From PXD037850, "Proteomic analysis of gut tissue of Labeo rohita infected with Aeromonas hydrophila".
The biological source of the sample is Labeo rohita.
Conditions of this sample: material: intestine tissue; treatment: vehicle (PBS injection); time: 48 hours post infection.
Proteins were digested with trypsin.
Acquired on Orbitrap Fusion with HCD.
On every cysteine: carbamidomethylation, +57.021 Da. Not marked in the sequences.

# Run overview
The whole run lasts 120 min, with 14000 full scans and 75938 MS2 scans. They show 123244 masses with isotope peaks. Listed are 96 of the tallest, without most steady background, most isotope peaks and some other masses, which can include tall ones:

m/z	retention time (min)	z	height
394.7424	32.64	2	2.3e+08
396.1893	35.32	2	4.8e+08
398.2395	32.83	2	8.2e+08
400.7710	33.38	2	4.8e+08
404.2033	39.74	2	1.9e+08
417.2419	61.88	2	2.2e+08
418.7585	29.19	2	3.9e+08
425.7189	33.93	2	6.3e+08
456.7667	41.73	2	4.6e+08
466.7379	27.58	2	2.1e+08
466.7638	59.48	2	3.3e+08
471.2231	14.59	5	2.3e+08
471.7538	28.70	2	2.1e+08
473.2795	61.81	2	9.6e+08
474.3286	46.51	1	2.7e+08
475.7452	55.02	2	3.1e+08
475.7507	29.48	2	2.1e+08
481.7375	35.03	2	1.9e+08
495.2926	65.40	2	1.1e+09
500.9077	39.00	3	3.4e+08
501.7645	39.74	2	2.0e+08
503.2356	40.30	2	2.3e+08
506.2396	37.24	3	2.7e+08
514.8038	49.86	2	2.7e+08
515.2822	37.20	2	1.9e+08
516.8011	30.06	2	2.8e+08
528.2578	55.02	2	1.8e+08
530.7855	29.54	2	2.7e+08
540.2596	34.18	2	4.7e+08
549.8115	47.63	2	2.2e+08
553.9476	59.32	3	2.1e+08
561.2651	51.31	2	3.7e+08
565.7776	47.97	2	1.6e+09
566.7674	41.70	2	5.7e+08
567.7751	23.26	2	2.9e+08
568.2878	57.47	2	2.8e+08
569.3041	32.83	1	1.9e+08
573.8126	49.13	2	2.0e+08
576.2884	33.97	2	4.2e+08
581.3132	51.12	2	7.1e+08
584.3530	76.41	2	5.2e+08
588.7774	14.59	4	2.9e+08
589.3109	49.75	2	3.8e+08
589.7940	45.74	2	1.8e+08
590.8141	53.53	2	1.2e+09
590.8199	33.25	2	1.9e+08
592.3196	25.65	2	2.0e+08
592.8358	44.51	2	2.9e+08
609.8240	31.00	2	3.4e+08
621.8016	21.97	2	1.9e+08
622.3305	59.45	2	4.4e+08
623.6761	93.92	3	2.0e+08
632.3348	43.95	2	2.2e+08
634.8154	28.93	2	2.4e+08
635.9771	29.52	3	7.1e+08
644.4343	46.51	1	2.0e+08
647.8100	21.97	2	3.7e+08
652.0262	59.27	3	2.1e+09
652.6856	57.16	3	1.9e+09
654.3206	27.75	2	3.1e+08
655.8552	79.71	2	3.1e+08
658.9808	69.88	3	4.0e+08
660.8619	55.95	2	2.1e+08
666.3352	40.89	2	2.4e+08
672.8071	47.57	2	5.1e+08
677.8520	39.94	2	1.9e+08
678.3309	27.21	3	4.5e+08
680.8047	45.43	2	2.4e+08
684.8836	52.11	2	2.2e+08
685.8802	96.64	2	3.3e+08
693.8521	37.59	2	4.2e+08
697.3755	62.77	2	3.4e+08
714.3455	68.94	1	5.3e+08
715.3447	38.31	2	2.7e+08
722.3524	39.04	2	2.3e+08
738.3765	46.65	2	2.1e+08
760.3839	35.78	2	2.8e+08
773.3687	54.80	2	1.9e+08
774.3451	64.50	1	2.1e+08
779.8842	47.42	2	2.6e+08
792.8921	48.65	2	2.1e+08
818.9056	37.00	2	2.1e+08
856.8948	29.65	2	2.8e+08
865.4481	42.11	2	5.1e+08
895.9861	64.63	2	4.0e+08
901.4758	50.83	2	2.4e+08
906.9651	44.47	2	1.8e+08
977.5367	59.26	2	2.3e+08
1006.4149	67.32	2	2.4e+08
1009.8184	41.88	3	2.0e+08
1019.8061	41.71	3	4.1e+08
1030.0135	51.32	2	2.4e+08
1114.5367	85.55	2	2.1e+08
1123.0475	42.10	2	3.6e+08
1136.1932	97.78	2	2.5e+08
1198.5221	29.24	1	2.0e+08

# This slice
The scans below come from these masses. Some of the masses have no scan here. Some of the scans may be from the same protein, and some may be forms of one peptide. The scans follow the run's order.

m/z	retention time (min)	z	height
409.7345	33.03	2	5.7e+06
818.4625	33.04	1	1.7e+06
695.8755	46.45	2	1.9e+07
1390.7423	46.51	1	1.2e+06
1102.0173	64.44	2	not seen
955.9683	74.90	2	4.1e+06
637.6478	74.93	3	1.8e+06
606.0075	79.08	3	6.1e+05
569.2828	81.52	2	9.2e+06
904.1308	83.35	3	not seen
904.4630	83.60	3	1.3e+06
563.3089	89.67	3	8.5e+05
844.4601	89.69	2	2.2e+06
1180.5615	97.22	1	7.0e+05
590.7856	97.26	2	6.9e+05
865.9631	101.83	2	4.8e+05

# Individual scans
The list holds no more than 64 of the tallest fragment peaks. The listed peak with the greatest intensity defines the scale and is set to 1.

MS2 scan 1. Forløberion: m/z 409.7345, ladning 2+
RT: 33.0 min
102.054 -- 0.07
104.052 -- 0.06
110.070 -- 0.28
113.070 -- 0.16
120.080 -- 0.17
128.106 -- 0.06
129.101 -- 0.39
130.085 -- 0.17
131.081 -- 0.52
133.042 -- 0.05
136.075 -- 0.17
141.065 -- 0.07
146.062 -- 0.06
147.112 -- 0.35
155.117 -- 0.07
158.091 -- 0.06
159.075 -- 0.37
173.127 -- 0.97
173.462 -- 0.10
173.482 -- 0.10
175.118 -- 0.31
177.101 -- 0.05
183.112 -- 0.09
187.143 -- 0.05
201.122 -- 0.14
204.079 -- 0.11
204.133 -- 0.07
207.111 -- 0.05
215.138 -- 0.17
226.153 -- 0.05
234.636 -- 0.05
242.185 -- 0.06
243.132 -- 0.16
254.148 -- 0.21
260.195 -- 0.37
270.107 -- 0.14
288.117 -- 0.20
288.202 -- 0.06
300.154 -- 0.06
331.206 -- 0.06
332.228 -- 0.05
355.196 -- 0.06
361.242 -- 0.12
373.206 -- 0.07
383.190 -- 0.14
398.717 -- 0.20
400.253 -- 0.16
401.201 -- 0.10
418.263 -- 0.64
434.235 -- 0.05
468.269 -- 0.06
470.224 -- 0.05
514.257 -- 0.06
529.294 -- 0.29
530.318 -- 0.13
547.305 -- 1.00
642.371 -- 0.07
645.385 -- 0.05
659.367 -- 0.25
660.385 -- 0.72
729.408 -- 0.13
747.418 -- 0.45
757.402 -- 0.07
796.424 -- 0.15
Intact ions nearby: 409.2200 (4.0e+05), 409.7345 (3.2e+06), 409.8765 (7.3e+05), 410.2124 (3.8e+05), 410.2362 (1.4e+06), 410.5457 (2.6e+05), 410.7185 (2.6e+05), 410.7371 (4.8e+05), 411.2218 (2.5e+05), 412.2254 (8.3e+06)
Sequences that fit:
1) ASLEGTLK | confident, 99%
Source protein: Type I cytoskeletal 50 kDa-like protein (ROHU_022149, A0A498MVR9)
Explained peaks: y1 at 147.112, y2 at 260.195, y3 at 361.242, y4 at 418.263, y5 at 547.305, y6 at 660.385, y7 at 747.418, b2 at 159.075, b4 at 401.201, y1-18 at 129.101, y1-17 at 130.085, y2-18 at 242.185, y4-18 at 400.253, y4-17^2+ at 201.122, y5-18 at 529.294, y6-18 at 642.371, y7-18 at 729.408, b2-18 at 141.065, b3-18 at 254.148, b4-18 at 383.190, a2 at 131.081, a4 at 373.206, internal-TL-28 at 187.143, internal-TL at 215.138, internal-LE at 243.132, internal-EGT-18 at 270.107, internal-EGT at 288.117, internal-LEG at 300.154, Imm-E at 102.054

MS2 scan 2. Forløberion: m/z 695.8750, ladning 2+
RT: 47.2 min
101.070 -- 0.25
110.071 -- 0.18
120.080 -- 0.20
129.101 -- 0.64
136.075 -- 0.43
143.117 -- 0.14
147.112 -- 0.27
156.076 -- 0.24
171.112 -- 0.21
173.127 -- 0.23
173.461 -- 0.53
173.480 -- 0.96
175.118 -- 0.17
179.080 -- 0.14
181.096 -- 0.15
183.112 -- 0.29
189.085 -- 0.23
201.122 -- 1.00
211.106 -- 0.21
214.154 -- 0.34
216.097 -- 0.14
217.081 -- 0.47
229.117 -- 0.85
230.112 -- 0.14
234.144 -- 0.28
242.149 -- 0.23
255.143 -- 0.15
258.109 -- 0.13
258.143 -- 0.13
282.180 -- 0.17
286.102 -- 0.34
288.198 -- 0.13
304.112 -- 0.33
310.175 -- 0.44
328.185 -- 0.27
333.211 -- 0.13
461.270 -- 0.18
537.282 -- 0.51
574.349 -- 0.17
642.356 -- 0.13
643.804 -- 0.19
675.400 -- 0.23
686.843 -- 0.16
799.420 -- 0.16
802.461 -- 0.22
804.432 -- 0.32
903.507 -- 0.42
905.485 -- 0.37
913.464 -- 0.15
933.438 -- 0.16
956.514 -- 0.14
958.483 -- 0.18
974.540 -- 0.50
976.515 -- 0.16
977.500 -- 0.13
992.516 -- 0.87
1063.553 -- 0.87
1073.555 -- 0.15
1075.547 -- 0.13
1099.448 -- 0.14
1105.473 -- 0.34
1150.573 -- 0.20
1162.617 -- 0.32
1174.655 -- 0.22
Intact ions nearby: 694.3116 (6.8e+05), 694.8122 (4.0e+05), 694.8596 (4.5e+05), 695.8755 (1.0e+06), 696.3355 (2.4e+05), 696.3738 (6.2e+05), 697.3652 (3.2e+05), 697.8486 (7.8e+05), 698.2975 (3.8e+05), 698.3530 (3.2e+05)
Sequences that fit:
1) EVVASTETLQVSK | confident, 99%
Source protein: Type I cytoskeletal 50 kDa-like protein (ROHU_022149, A0A498MVR9)
Explained peaks: y1 at 147.112, y2 at 234.144, y3 at 333.211, y4 at 461.270, y5 at 574.349, y6 at 675.400, y7 at 804.432, y8 at 905.485, y9 at 992.516, y10 at 1063.553, y11 at 1162.617, b2 at 229.117, b3 at 328.185, y1-18 at 129.101, b2-18 at 211.106, b3-18 at 310.175, a2 at 201.122, internal-VAS at 258.143, Imm-Q at 101.070

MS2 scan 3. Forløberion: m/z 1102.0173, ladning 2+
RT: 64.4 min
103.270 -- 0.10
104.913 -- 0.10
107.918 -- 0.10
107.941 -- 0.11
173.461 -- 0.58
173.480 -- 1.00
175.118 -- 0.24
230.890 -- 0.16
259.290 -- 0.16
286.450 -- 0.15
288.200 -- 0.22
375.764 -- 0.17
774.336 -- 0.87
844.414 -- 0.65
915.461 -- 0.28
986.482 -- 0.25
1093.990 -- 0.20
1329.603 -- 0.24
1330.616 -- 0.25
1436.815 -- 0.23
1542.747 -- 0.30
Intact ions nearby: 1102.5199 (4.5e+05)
Sequences that fit:
1) GQMTGSVNVEVDAAPQEDLSR | probable, 90%
Source protein: Type I cytoskeletal 50 kDa-like protein (ROHU_022149, A0A498MVR9)
Explained peaks: y1 at 175.118, y7 at 844.414, y8 at 915.461, y9 at 986.482, y12 at 1329.603, y14 at 1542.747, y12 isotope at 1330.616

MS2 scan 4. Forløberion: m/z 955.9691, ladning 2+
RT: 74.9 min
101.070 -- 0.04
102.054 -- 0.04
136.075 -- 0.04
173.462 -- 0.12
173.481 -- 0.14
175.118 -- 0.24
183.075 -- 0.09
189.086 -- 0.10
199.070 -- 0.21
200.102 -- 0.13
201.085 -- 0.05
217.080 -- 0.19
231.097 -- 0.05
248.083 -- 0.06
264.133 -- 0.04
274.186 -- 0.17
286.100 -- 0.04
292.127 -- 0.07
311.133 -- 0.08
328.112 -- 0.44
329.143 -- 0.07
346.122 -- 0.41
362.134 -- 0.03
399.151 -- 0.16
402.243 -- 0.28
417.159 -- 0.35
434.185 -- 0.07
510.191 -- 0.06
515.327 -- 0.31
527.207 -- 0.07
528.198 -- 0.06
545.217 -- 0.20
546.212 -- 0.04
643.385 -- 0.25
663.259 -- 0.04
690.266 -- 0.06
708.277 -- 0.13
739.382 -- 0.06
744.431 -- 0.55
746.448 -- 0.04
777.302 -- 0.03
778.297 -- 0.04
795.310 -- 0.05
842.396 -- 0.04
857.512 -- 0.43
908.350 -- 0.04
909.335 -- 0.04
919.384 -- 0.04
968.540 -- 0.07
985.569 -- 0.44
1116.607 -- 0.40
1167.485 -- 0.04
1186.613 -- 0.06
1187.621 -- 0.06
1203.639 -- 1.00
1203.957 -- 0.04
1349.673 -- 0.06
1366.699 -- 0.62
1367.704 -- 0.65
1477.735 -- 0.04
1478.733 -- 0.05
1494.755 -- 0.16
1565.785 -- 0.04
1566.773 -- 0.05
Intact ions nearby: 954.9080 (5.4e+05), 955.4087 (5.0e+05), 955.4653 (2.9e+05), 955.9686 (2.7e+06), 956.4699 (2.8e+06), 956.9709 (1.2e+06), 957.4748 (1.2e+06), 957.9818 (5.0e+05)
Sequences that fit:
1) DTEAQYSMQLTQLQVR | confident, 99%
Source protein: Type I cytoskeletal 50 kDa-like protein (ROHU_022149, A0A498MVR9)
Explained peaks: y1 at 175.118, y2 at 274.186, y3 at 402.243, y4 at 515.327, y5 at 643.385, y6 at 744.431, y7 at 857.512, y8 at 985.569, y9 at 1116.607, y10 at 1203.639, y11 at 1366.699, y12 at 1494.755, y13 at 1565.785, b2 at 217.080, b3 at 346.122, b4 at 417.159, b5 at 545.217, b6 at 708.277, b7 at 795.310, b10 at 1167.485, y8-17 at 968.540, y10-17 at 1186.613, y11-17 at 1349.673, y12-17 at 1477.735, b2-18 at 199.070, b3-18 at 328.112, b4-18 at 399.151, b5-18 at 527.207, b6-18 at 690.266, b7-18 at 777.302, a2 at 189.086, internal-EA-18 at 183.075, internal-AQ at 200.102, internal-EA at 201.085, internal-TE at 231.097, internal-QY-28 at 264.133, internal-QY at 292.127, internal-EAQ-18 at 311.133, internal-EAQ at 329.143, Imm-Q at 101.070, Imm-E at 102.054, Imm-Y at 136.075, y10-17 isotope at 1187.621, y11 isotope at 1367.704, y12-17 isotope at 1478.733

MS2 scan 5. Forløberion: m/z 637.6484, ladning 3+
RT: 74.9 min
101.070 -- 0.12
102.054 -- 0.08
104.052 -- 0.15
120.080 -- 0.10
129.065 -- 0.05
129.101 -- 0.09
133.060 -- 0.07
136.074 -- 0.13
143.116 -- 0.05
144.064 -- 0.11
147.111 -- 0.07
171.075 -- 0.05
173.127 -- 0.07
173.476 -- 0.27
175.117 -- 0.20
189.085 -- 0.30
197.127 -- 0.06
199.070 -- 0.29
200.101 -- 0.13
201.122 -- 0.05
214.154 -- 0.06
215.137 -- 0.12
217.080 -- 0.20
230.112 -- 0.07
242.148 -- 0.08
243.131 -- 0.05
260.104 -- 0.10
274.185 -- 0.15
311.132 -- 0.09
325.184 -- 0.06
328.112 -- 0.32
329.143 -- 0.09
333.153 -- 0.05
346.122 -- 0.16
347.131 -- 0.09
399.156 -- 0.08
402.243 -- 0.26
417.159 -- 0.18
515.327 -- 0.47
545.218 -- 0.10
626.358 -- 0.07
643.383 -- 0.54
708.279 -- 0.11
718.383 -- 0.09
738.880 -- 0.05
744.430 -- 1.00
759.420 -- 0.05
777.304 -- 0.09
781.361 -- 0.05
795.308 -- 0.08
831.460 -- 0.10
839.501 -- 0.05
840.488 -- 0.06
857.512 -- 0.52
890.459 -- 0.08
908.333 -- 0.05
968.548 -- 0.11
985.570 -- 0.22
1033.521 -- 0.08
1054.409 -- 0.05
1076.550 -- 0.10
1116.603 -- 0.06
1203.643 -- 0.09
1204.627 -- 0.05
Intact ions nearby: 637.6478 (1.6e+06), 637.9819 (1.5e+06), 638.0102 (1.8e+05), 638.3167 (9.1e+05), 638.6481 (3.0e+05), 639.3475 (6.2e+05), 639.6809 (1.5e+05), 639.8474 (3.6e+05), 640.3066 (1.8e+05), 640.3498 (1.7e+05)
The same neutral mass as scan 4, at another charge and at about the same time. Recurring here: scan 4's y3, y4, y5, y6, y7, y8, y9 and y10.
Sequences that fit:
1) DTEAQYSMQLTQLQVR | confident, 99%
Source protein: Type I cytoskeletal 50 kDa-like protein (ROHU_022149, A0A498MVR9)
Explained peaks: y1 at 175.117, y2 at 274.185, y3 at 402.243, y4 at 515.327, y5 at 643.383, y6 at 744.430, y7 at 857.512, y8 at 985.570, y9 at 1116.603, y10 at 1203.643, b2 at 217.080, b3 at 346.122, b4 at 417.159, b5 at 545.218, b6 at 708.279, b7 at 795.308, b9 at 1054.409, y5-17 at 626.358, y7-18 at 839.501, y7-17 at 840.488, y8-17 at 968.548, y12-18^2+ at 738.880, b2-18 at 199.070, b3-18 at 328.112, b7-18 at 777.304, b8-18 at 908.333, a2 at 189.085, internal-LT-18 at 197.127, internal-AQ at 200.101, internal-QL-28 at 214.154, internal-LT at 215.137, internal-TQ at 230.112, internal-QL at 242.148, internal-MQ at 260.104, internal-EAQ-18 at 311.132, internal-EAQ at 329.143, Imm-Q at 101.070, Imm-E at 102.054, Imm-M at 104.052, Imm-Y at 136.074

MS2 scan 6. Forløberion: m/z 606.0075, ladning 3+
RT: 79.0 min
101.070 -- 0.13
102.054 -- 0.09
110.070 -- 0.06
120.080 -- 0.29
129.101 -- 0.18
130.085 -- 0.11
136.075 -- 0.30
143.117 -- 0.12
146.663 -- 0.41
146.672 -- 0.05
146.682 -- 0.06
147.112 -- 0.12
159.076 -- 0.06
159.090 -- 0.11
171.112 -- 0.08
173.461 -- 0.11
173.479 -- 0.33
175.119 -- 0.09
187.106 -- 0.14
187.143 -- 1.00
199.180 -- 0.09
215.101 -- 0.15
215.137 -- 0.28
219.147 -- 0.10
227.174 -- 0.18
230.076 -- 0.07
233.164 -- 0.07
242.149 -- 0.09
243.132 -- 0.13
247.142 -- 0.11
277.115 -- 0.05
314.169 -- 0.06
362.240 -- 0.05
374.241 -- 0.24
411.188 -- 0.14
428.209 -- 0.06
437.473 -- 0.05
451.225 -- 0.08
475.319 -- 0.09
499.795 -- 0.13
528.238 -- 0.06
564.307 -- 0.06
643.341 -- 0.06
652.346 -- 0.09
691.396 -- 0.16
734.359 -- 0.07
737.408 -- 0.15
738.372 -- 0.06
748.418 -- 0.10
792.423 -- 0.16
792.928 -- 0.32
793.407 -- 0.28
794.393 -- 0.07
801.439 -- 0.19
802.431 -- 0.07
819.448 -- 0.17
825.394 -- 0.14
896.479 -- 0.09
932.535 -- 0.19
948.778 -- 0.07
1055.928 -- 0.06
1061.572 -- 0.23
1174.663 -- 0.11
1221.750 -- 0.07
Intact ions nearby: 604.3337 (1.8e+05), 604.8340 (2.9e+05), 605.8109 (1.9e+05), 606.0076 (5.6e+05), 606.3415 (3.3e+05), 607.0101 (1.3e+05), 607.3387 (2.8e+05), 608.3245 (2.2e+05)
Sequences that fit:
1) TLQGLEIELQSELSKK | confident, 99%
Source protein: Type I cytoskeletal 50 kDa-like protein (ROHU_022149, A0A498MVR9)
Explained peaks: y1 at 147.112, y3 at 362.240, y4 at 475.319, y6 at 691.396, y7 at 819.448, y8 at 932.535, y9 at 1061.572, y10 at 1174.663, y11^2+ at 652.346, y13^2+ at 737.408, y14^2+ at 801.439, b2 at 215.137, y1-18 at 129.101, y1-17 at 130.085, y7-17 at 802.431, y11-18^2+ at 643.341, y14-18^2+ at 792.423, y14-17^2+ at 792.928, a2 at 187.143, internal-QGLE at 428.209, Imm-Q at 101.070, Imm-E at 102.054

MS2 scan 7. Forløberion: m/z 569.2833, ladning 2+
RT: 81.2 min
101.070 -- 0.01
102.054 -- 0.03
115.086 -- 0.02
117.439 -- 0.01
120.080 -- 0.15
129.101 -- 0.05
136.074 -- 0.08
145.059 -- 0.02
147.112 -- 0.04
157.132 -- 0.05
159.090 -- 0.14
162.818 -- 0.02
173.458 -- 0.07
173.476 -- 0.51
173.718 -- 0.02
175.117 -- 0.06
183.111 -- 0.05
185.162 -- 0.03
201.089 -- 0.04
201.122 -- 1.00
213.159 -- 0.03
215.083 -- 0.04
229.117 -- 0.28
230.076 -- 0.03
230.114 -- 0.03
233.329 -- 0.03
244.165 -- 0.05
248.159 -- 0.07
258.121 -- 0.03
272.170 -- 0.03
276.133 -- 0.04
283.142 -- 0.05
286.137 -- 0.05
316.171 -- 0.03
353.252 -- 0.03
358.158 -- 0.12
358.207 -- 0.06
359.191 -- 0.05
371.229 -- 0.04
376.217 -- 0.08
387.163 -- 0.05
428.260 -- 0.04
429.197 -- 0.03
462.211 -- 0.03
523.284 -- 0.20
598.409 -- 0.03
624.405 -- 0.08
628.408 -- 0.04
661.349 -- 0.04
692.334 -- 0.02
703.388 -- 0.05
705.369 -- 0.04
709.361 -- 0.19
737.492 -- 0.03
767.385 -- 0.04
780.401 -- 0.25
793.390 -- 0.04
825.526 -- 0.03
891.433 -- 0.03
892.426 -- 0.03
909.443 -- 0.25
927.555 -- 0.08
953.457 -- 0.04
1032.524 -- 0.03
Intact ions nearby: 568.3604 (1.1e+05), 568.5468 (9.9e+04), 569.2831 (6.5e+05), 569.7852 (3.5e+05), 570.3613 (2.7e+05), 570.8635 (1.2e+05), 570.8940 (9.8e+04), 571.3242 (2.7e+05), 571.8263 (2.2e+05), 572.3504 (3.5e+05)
Sequences that fit:
1) DLEAWFQTK | confident, 99%
Source protein: Type I cytoskeletal 50 kDa-like protein (ROHU_022149, A0A498MVR9)
Explained peaks: y1 at 147.112, y2 at 248.159, y3 at 376.217, y4 at 523.284, y5 at 709.361, y6 at 780.401, y7 at 909.443, b2 at 229.117, b3 at 358.158, b4 at 429.197, y1-18 at 129.101, y3-18 at 358.207, y3-17 at 359.191, y5-17 at 692.334, y7-18 at 891.433, y7-17 at 892.426, a2 at 201.122, internal-QT at 230.114, internal-AW at 258.121, internal-FQ at 276.133, internal-EAW at 387.163, internal-WFQ at 462.211, Imm-Q at 101.070, Imm-E at 102.054, Imm-F at 120.080, Imm-W at 159.090

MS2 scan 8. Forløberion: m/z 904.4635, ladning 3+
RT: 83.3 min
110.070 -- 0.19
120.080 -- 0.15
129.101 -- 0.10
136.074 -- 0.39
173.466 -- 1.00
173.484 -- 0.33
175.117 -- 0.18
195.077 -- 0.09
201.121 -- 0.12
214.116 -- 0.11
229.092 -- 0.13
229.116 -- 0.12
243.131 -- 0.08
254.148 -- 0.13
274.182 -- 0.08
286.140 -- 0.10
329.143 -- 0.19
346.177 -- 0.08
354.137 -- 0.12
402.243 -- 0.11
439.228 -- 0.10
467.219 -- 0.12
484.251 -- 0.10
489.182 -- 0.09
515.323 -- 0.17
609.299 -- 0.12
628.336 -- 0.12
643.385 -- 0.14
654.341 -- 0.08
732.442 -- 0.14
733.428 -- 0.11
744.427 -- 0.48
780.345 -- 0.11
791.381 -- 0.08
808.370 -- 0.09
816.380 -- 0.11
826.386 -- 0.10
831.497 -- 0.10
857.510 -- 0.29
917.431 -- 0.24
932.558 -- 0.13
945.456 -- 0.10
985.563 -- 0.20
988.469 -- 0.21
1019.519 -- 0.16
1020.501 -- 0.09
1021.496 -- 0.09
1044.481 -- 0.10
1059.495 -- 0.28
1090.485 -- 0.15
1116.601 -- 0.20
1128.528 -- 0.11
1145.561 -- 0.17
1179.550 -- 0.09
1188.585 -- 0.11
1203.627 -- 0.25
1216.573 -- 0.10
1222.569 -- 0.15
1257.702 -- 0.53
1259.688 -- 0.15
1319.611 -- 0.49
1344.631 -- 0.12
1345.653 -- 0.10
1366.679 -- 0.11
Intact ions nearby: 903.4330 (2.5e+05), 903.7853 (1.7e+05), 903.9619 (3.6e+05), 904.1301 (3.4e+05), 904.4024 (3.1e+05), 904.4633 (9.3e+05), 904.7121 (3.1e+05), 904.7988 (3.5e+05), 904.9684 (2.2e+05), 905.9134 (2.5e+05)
Sequences that fit:
1) ASLEGTLKDTEAQYSMQLTQLQVR via the M+1 peak | probable, 90%
Source protein: Type I cytoskeletal 50 kDa-like protein (ROHU_022149, A0A498MVR9)
Explained peaks: y1 at 175.117, y2 at 274.182, y3 at 402.243, y4 at 515.323, y5 at 643.385, y6 at 744.427, y7 at 857.510, y8 at 985.563, y9 at 1116.601, y10 at 1203.627, y11 at 1366.679, b11 at 1145.561, b12 at 1216.573, b13 at 1344.631, b3-18 at 254.148, b7-18 at 654.341, b11-17 at 1128.528, internal-EAQ at 329.143, Imm-Y at 136.074

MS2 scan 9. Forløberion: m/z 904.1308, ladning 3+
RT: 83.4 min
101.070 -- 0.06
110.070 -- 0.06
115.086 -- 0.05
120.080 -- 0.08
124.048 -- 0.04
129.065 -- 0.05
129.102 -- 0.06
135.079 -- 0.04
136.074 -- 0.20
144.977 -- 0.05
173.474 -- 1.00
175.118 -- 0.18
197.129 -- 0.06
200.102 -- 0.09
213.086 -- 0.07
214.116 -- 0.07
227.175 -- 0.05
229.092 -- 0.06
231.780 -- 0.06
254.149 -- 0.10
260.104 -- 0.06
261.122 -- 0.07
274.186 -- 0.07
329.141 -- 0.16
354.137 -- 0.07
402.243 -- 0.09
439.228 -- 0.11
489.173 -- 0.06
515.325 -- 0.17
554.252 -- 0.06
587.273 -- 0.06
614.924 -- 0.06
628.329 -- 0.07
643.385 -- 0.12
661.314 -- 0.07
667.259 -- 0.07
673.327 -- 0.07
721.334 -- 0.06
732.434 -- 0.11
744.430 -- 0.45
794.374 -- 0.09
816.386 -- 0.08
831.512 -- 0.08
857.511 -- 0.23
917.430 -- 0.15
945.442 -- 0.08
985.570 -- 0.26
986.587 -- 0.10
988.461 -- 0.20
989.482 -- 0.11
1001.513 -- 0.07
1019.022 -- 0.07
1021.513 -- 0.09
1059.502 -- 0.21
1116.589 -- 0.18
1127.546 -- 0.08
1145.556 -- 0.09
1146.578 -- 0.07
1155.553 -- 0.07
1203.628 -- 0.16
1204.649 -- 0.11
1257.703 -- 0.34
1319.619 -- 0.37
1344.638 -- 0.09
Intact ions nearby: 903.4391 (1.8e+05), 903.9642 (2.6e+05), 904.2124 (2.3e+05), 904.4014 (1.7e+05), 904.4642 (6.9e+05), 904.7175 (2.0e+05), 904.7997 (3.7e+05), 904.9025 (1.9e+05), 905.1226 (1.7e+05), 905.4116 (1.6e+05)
Against scan 4, the neutral mass is about 799.45 Da heavier. Shared peaks include scan 4's y2, y3, y4, y5, y6, y7, y8 and y10. Moved by the same mass: scan 4's b3 to 1145.556 (b11 here), b5 to 1344.638 (b13 here).
Sequences that fit:
1) ASLEGTLKDTEAQYSMQLTQLQVR | probable, 90%
Source protein: Type I cytoskeletal 50 kDa-like protein (ROHU_022149, A0A498MVR9)
Explained peaks: y1 at 175.118, y2 at 274.186, y3 at 402.243, y4 at 515.325, y5 at 643.385, y6 at 744.430, y7 at 857.511, y8 at 985.570, y10 at 1203.628, b11 at 1145.556, b13 at 1344.638, y20-18^2+ at 1146.578, b3-18 at 254.149, b11-18 at 1127.546, internal-EAQ at 329.141, Imm-Q at 101.070, Imm-Y at 136.074

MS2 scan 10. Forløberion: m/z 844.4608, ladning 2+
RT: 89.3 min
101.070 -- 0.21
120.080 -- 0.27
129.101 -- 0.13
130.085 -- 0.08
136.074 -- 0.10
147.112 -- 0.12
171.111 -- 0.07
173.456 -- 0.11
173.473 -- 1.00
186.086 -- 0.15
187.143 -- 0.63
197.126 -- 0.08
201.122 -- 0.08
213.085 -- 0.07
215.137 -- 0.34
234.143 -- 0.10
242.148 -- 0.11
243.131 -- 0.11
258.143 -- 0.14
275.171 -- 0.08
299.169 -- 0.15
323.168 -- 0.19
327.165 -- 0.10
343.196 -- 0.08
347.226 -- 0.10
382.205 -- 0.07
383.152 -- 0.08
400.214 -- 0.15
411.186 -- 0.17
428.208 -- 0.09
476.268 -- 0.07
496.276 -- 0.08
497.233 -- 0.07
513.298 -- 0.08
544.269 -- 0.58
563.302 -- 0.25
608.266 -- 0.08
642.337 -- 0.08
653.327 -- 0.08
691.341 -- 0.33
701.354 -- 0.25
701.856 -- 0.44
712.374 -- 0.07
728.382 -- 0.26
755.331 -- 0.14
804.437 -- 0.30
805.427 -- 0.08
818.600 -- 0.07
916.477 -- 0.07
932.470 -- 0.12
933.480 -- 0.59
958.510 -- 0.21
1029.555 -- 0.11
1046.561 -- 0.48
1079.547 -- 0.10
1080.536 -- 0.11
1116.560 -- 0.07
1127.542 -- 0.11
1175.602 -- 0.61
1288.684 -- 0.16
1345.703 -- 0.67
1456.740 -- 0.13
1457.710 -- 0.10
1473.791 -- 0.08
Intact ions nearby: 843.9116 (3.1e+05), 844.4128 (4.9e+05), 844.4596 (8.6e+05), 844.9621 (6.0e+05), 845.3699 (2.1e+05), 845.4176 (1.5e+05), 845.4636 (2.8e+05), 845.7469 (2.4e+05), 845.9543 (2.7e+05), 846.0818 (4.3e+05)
Against scan 6, the neutral mass is about 128.09 Da lighter. The peaks in common include scan 6's b2 and y1. Moved by the same mass: scan 6's y3 to 234.143 (y2 here), y4 to 347.226 (y3 here), y6 to 563.302 (y5 here), y8 to 804.437 (y7 here), y9 to 933.480 (y8 here).
Sequences that fit:
1) TLQGLEIELQSELSK | confident, 99%
Source protein: Type I cytoskeletal 50 kDa-like protein (ROHU_022149, A0A498MVR9)
Explained peaks: y1 at 147.112, y2 at 234.143, y3 at 347.226, y4 at 476.268, y5 at 563.302, y7 at 804.437, y8 at 933.480, y9 at 1046.561, y10 at 1175.602, y11 at 1288.684, y12 at 1345.703, b2 at 215.137, b3 at 343.196, b4 at 400.214, b5 at 513.298, b6 at 642.337, y1-18 at 129.101, y1-17 at 130.085, y13-17 at 1456.740, y13-18^2+ at 728.382, b2-18 at 197.126, b4-18 at 382.205, b5-17 at 496.276, a2 at 187.143, internal-GL at 171.111, internal-QG at 186.086, internal-LS at 201.122, internal-LQ at 242.148, internal-LE at 243.131, internal-LQG at 299.169, internal-QGLE at 428.208, Imm-Q at 101.070

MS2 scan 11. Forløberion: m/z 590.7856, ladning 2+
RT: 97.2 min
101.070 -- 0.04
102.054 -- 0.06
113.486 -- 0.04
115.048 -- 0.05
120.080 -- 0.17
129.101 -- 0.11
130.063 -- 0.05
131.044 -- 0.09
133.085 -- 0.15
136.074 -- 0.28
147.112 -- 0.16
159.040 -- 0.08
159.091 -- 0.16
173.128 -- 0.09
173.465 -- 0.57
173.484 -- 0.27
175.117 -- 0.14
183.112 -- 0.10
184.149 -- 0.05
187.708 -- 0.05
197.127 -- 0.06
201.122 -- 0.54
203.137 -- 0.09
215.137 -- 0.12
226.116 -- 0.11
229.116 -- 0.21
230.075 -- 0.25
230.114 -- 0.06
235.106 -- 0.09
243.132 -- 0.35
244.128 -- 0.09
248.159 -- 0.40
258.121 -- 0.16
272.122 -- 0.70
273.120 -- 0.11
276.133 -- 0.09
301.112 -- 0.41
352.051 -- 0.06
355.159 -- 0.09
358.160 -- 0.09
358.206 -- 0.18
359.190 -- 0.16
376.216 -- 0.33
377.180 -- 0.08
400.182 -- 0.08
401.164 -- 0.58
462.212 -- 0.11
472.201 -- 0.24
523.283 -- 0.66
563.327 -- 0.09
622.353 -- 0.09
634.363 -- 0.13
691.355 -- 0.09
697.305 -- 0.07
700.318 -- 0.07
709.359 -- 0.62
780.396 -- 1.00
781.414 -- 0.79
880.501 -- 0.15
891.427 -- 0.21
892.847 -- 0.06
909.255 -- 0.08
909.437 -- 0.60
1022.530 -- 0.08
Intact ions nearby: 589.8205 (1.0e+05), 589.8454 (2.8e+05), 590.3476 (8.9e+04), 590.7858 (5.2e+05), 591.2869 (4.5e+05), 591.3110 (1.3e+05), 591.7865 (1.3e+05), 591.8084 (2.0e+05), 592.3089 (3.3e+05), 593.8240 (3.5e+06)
Relative to scan 7, the neutral mass is about 43.00 Da heavier. Recurring here: scan 7's y1, y2, y3, y4, y5, y6 and y7. Shifted by that mass: that scan's b2 to 272.122, b3 to 401.164, b4 to 472.201.
Sequences that fit:
1) (carb)-DLEAWFQTK | probable, 90%
Source protein: Type I cytoskeletal 50 kDa-like protein (ROHU_022149, A0A498MVR9)
Explained peaks: y1 at 147.112, y2 at 248.159, y3 at 376.216, y4 at 523.283, y5 at 709.359, y6 at 780.396, y7 at 909.437, y8 at 1022.530, b1 at 159.040, b2 at 272.122, b3 at 401.164, b4 at 472.201, y1-18 at 129.101, y3-18 at 358.206, y3-17 at 359.190, y5-18 at 691.355, y7-18 at 891.427, a1 at 131.044, a2 at 244.128, internal-LE-28 at 215.137, internal-QT at 230.114, internal-LE at 243.132, internal-AW at 258.121, internal-FQ at 276.133, internal-FQT at 377.180, internal-WFQ at 462.212, Imm-Q at 101.070, Imm-E at 102.054, Imm-F at 120.080, Imm-W at 159.091

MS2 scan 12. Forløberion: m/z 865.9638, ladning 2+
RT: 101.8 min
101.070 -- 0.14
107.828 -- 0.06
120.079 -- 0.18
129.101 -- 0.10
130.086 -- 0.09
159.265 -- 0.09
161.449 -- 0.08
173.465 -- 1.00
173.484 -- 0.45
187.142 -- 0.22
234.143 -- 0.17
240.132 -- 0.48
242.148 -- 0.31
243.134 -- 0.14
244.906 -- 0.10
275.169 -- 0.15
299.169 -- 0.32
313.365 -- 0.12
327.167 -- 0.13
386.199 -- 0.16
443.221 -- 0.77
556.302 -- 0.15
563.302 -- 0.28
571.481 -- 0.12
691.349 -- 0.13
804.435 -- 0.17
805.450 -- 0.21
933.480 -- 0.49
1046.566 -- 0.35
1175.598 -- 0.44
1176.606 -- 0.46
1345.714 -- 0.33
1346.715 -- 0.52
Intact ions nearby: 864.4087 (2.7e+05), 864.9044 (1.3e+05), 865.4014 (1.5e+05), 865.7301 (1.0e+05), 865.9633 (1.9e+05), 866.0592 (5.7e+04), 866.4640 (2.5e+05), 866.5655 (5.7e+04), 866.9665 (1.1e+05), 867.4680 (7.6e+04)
Compared with scan 10, this peptide measures about 43.01 Da heavier. The peaks in common include scan 10's y2, y5, y7, y8, y9, y10 and y12. Moved by the same mass: that scan's b3 to 386.199, b4 to 443.221, b5 to 556.302.
Sequences that fit:
1) (carb)-TLQGLEIELQSELSK | probable, 90%
Source protein: Type I cytoskeletal 50 kDa-like protein (ROHU_022149, A0A498MVR9)
Explained peaks: y2 at 234.143, y5 at 563.302, y6 at 691.349, y7 at 804.435, y8 at 933.480, y9 at 1046.566, y10 at 1175.598, y12 at 1345.714, b3 at 386.199, b4 at 443.221, b5 at 556.302, y1-18 at 129.101, y1-17 at 130.086, b2-18 at 240.132, internal-LQ at 242.148, internal-LE at 243.134, internal-LQG at 299.169, Imm-Q at 101.070, y10 isotope at 1176.606, y12 isotope at 1346.715

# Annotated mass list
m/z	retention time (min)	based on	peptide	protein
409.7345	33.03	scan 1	ASLEGTLK	Type I cytoskeletal 50 kDa-like protein (A0A498MVR9)
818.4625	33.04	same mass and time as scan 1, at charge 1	ASLEGTLK	Type I cytoskeletal 50 kDa-like protein (A0A498MVR9)
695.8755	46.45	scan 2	EVVASTETLQVSK	Type I cytoskeletal 50 kDa-like protein (A0A498MVR9)
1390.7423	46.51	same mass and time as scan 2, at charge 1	EVVASTETLQVSK	Type I cytoskeletal 50 kDa-like protein (A0A498MVR9)
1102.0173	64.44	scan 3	GQMTGSVNVEVDAAPQEDLSR	Type I cytoskeletal 50 kDa-like protein (A0A498MVR9)
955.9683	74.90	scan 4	DTEAQYSMQLTQLQVR	Type I cytoskeletal 50 kDa-like protein (A0A498MVR9)
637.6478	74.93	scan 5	DTEAQYSMQLTQLQVR	Type I cytoskeletal 50 kDa-like protein (A0A498MVR9)
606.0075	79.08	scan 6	TLQGLEIELQSELSKK	Type I cytoskeletal 50 kDa-like protein (A0A498MVR9)
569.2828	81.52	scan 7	DLEAWFQTK	Type I cytoskeletal 50 kDa-like protein (A0A498MVR9)
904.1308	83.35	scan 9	ASLEGTLKDTEAQYSMQLTQLQVR	Type I cytoskeletal 50 kDa-like protein (A0A498MVR9)
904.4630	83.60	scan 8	ASLEGTLKDTEAQYSMQLTQLQVR via the M+1 peak	Type I cytoskeletal 50 kDa-like protein (A0A498MVR9)
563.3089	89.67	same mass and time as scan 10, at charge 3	TLQGLEIELQSELSK	Type I cytoskeletal 50 kDa-like protein (A0A498MVR9)
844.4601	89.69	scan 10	TLQGLEIELQSELSK	Type I cytoskeletal 50 kDa-like protein (A0A498MVR9)
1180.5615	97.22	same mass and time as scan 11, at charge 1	(carb)-DLEAWFQTK	Type I cytoskeletal 50 kDa-like protein (A0A498MVR9)
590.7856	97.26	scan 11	(carb)-DLEAWFQTK	Type I cytoskeletal 50 kDa-like protein (A0A498MVR9)
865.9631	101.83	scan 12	(carb)-TLQGLEIELQSELSK	Type I cytoskeletal 50 kDa-like protein (A0A498MVR9)

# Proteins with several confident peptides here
- Scans 1, 2, 3, 4, 5, 6, 7, 8, 9, 10, 11 and 12: 8 peptides of Type I cytoskeletal 50 kDa-like protein (ROHU_022149, A0A498MVR9). These scans cover residues 303-323, 342-350, 357-369 and 378-417 of its 466 residues.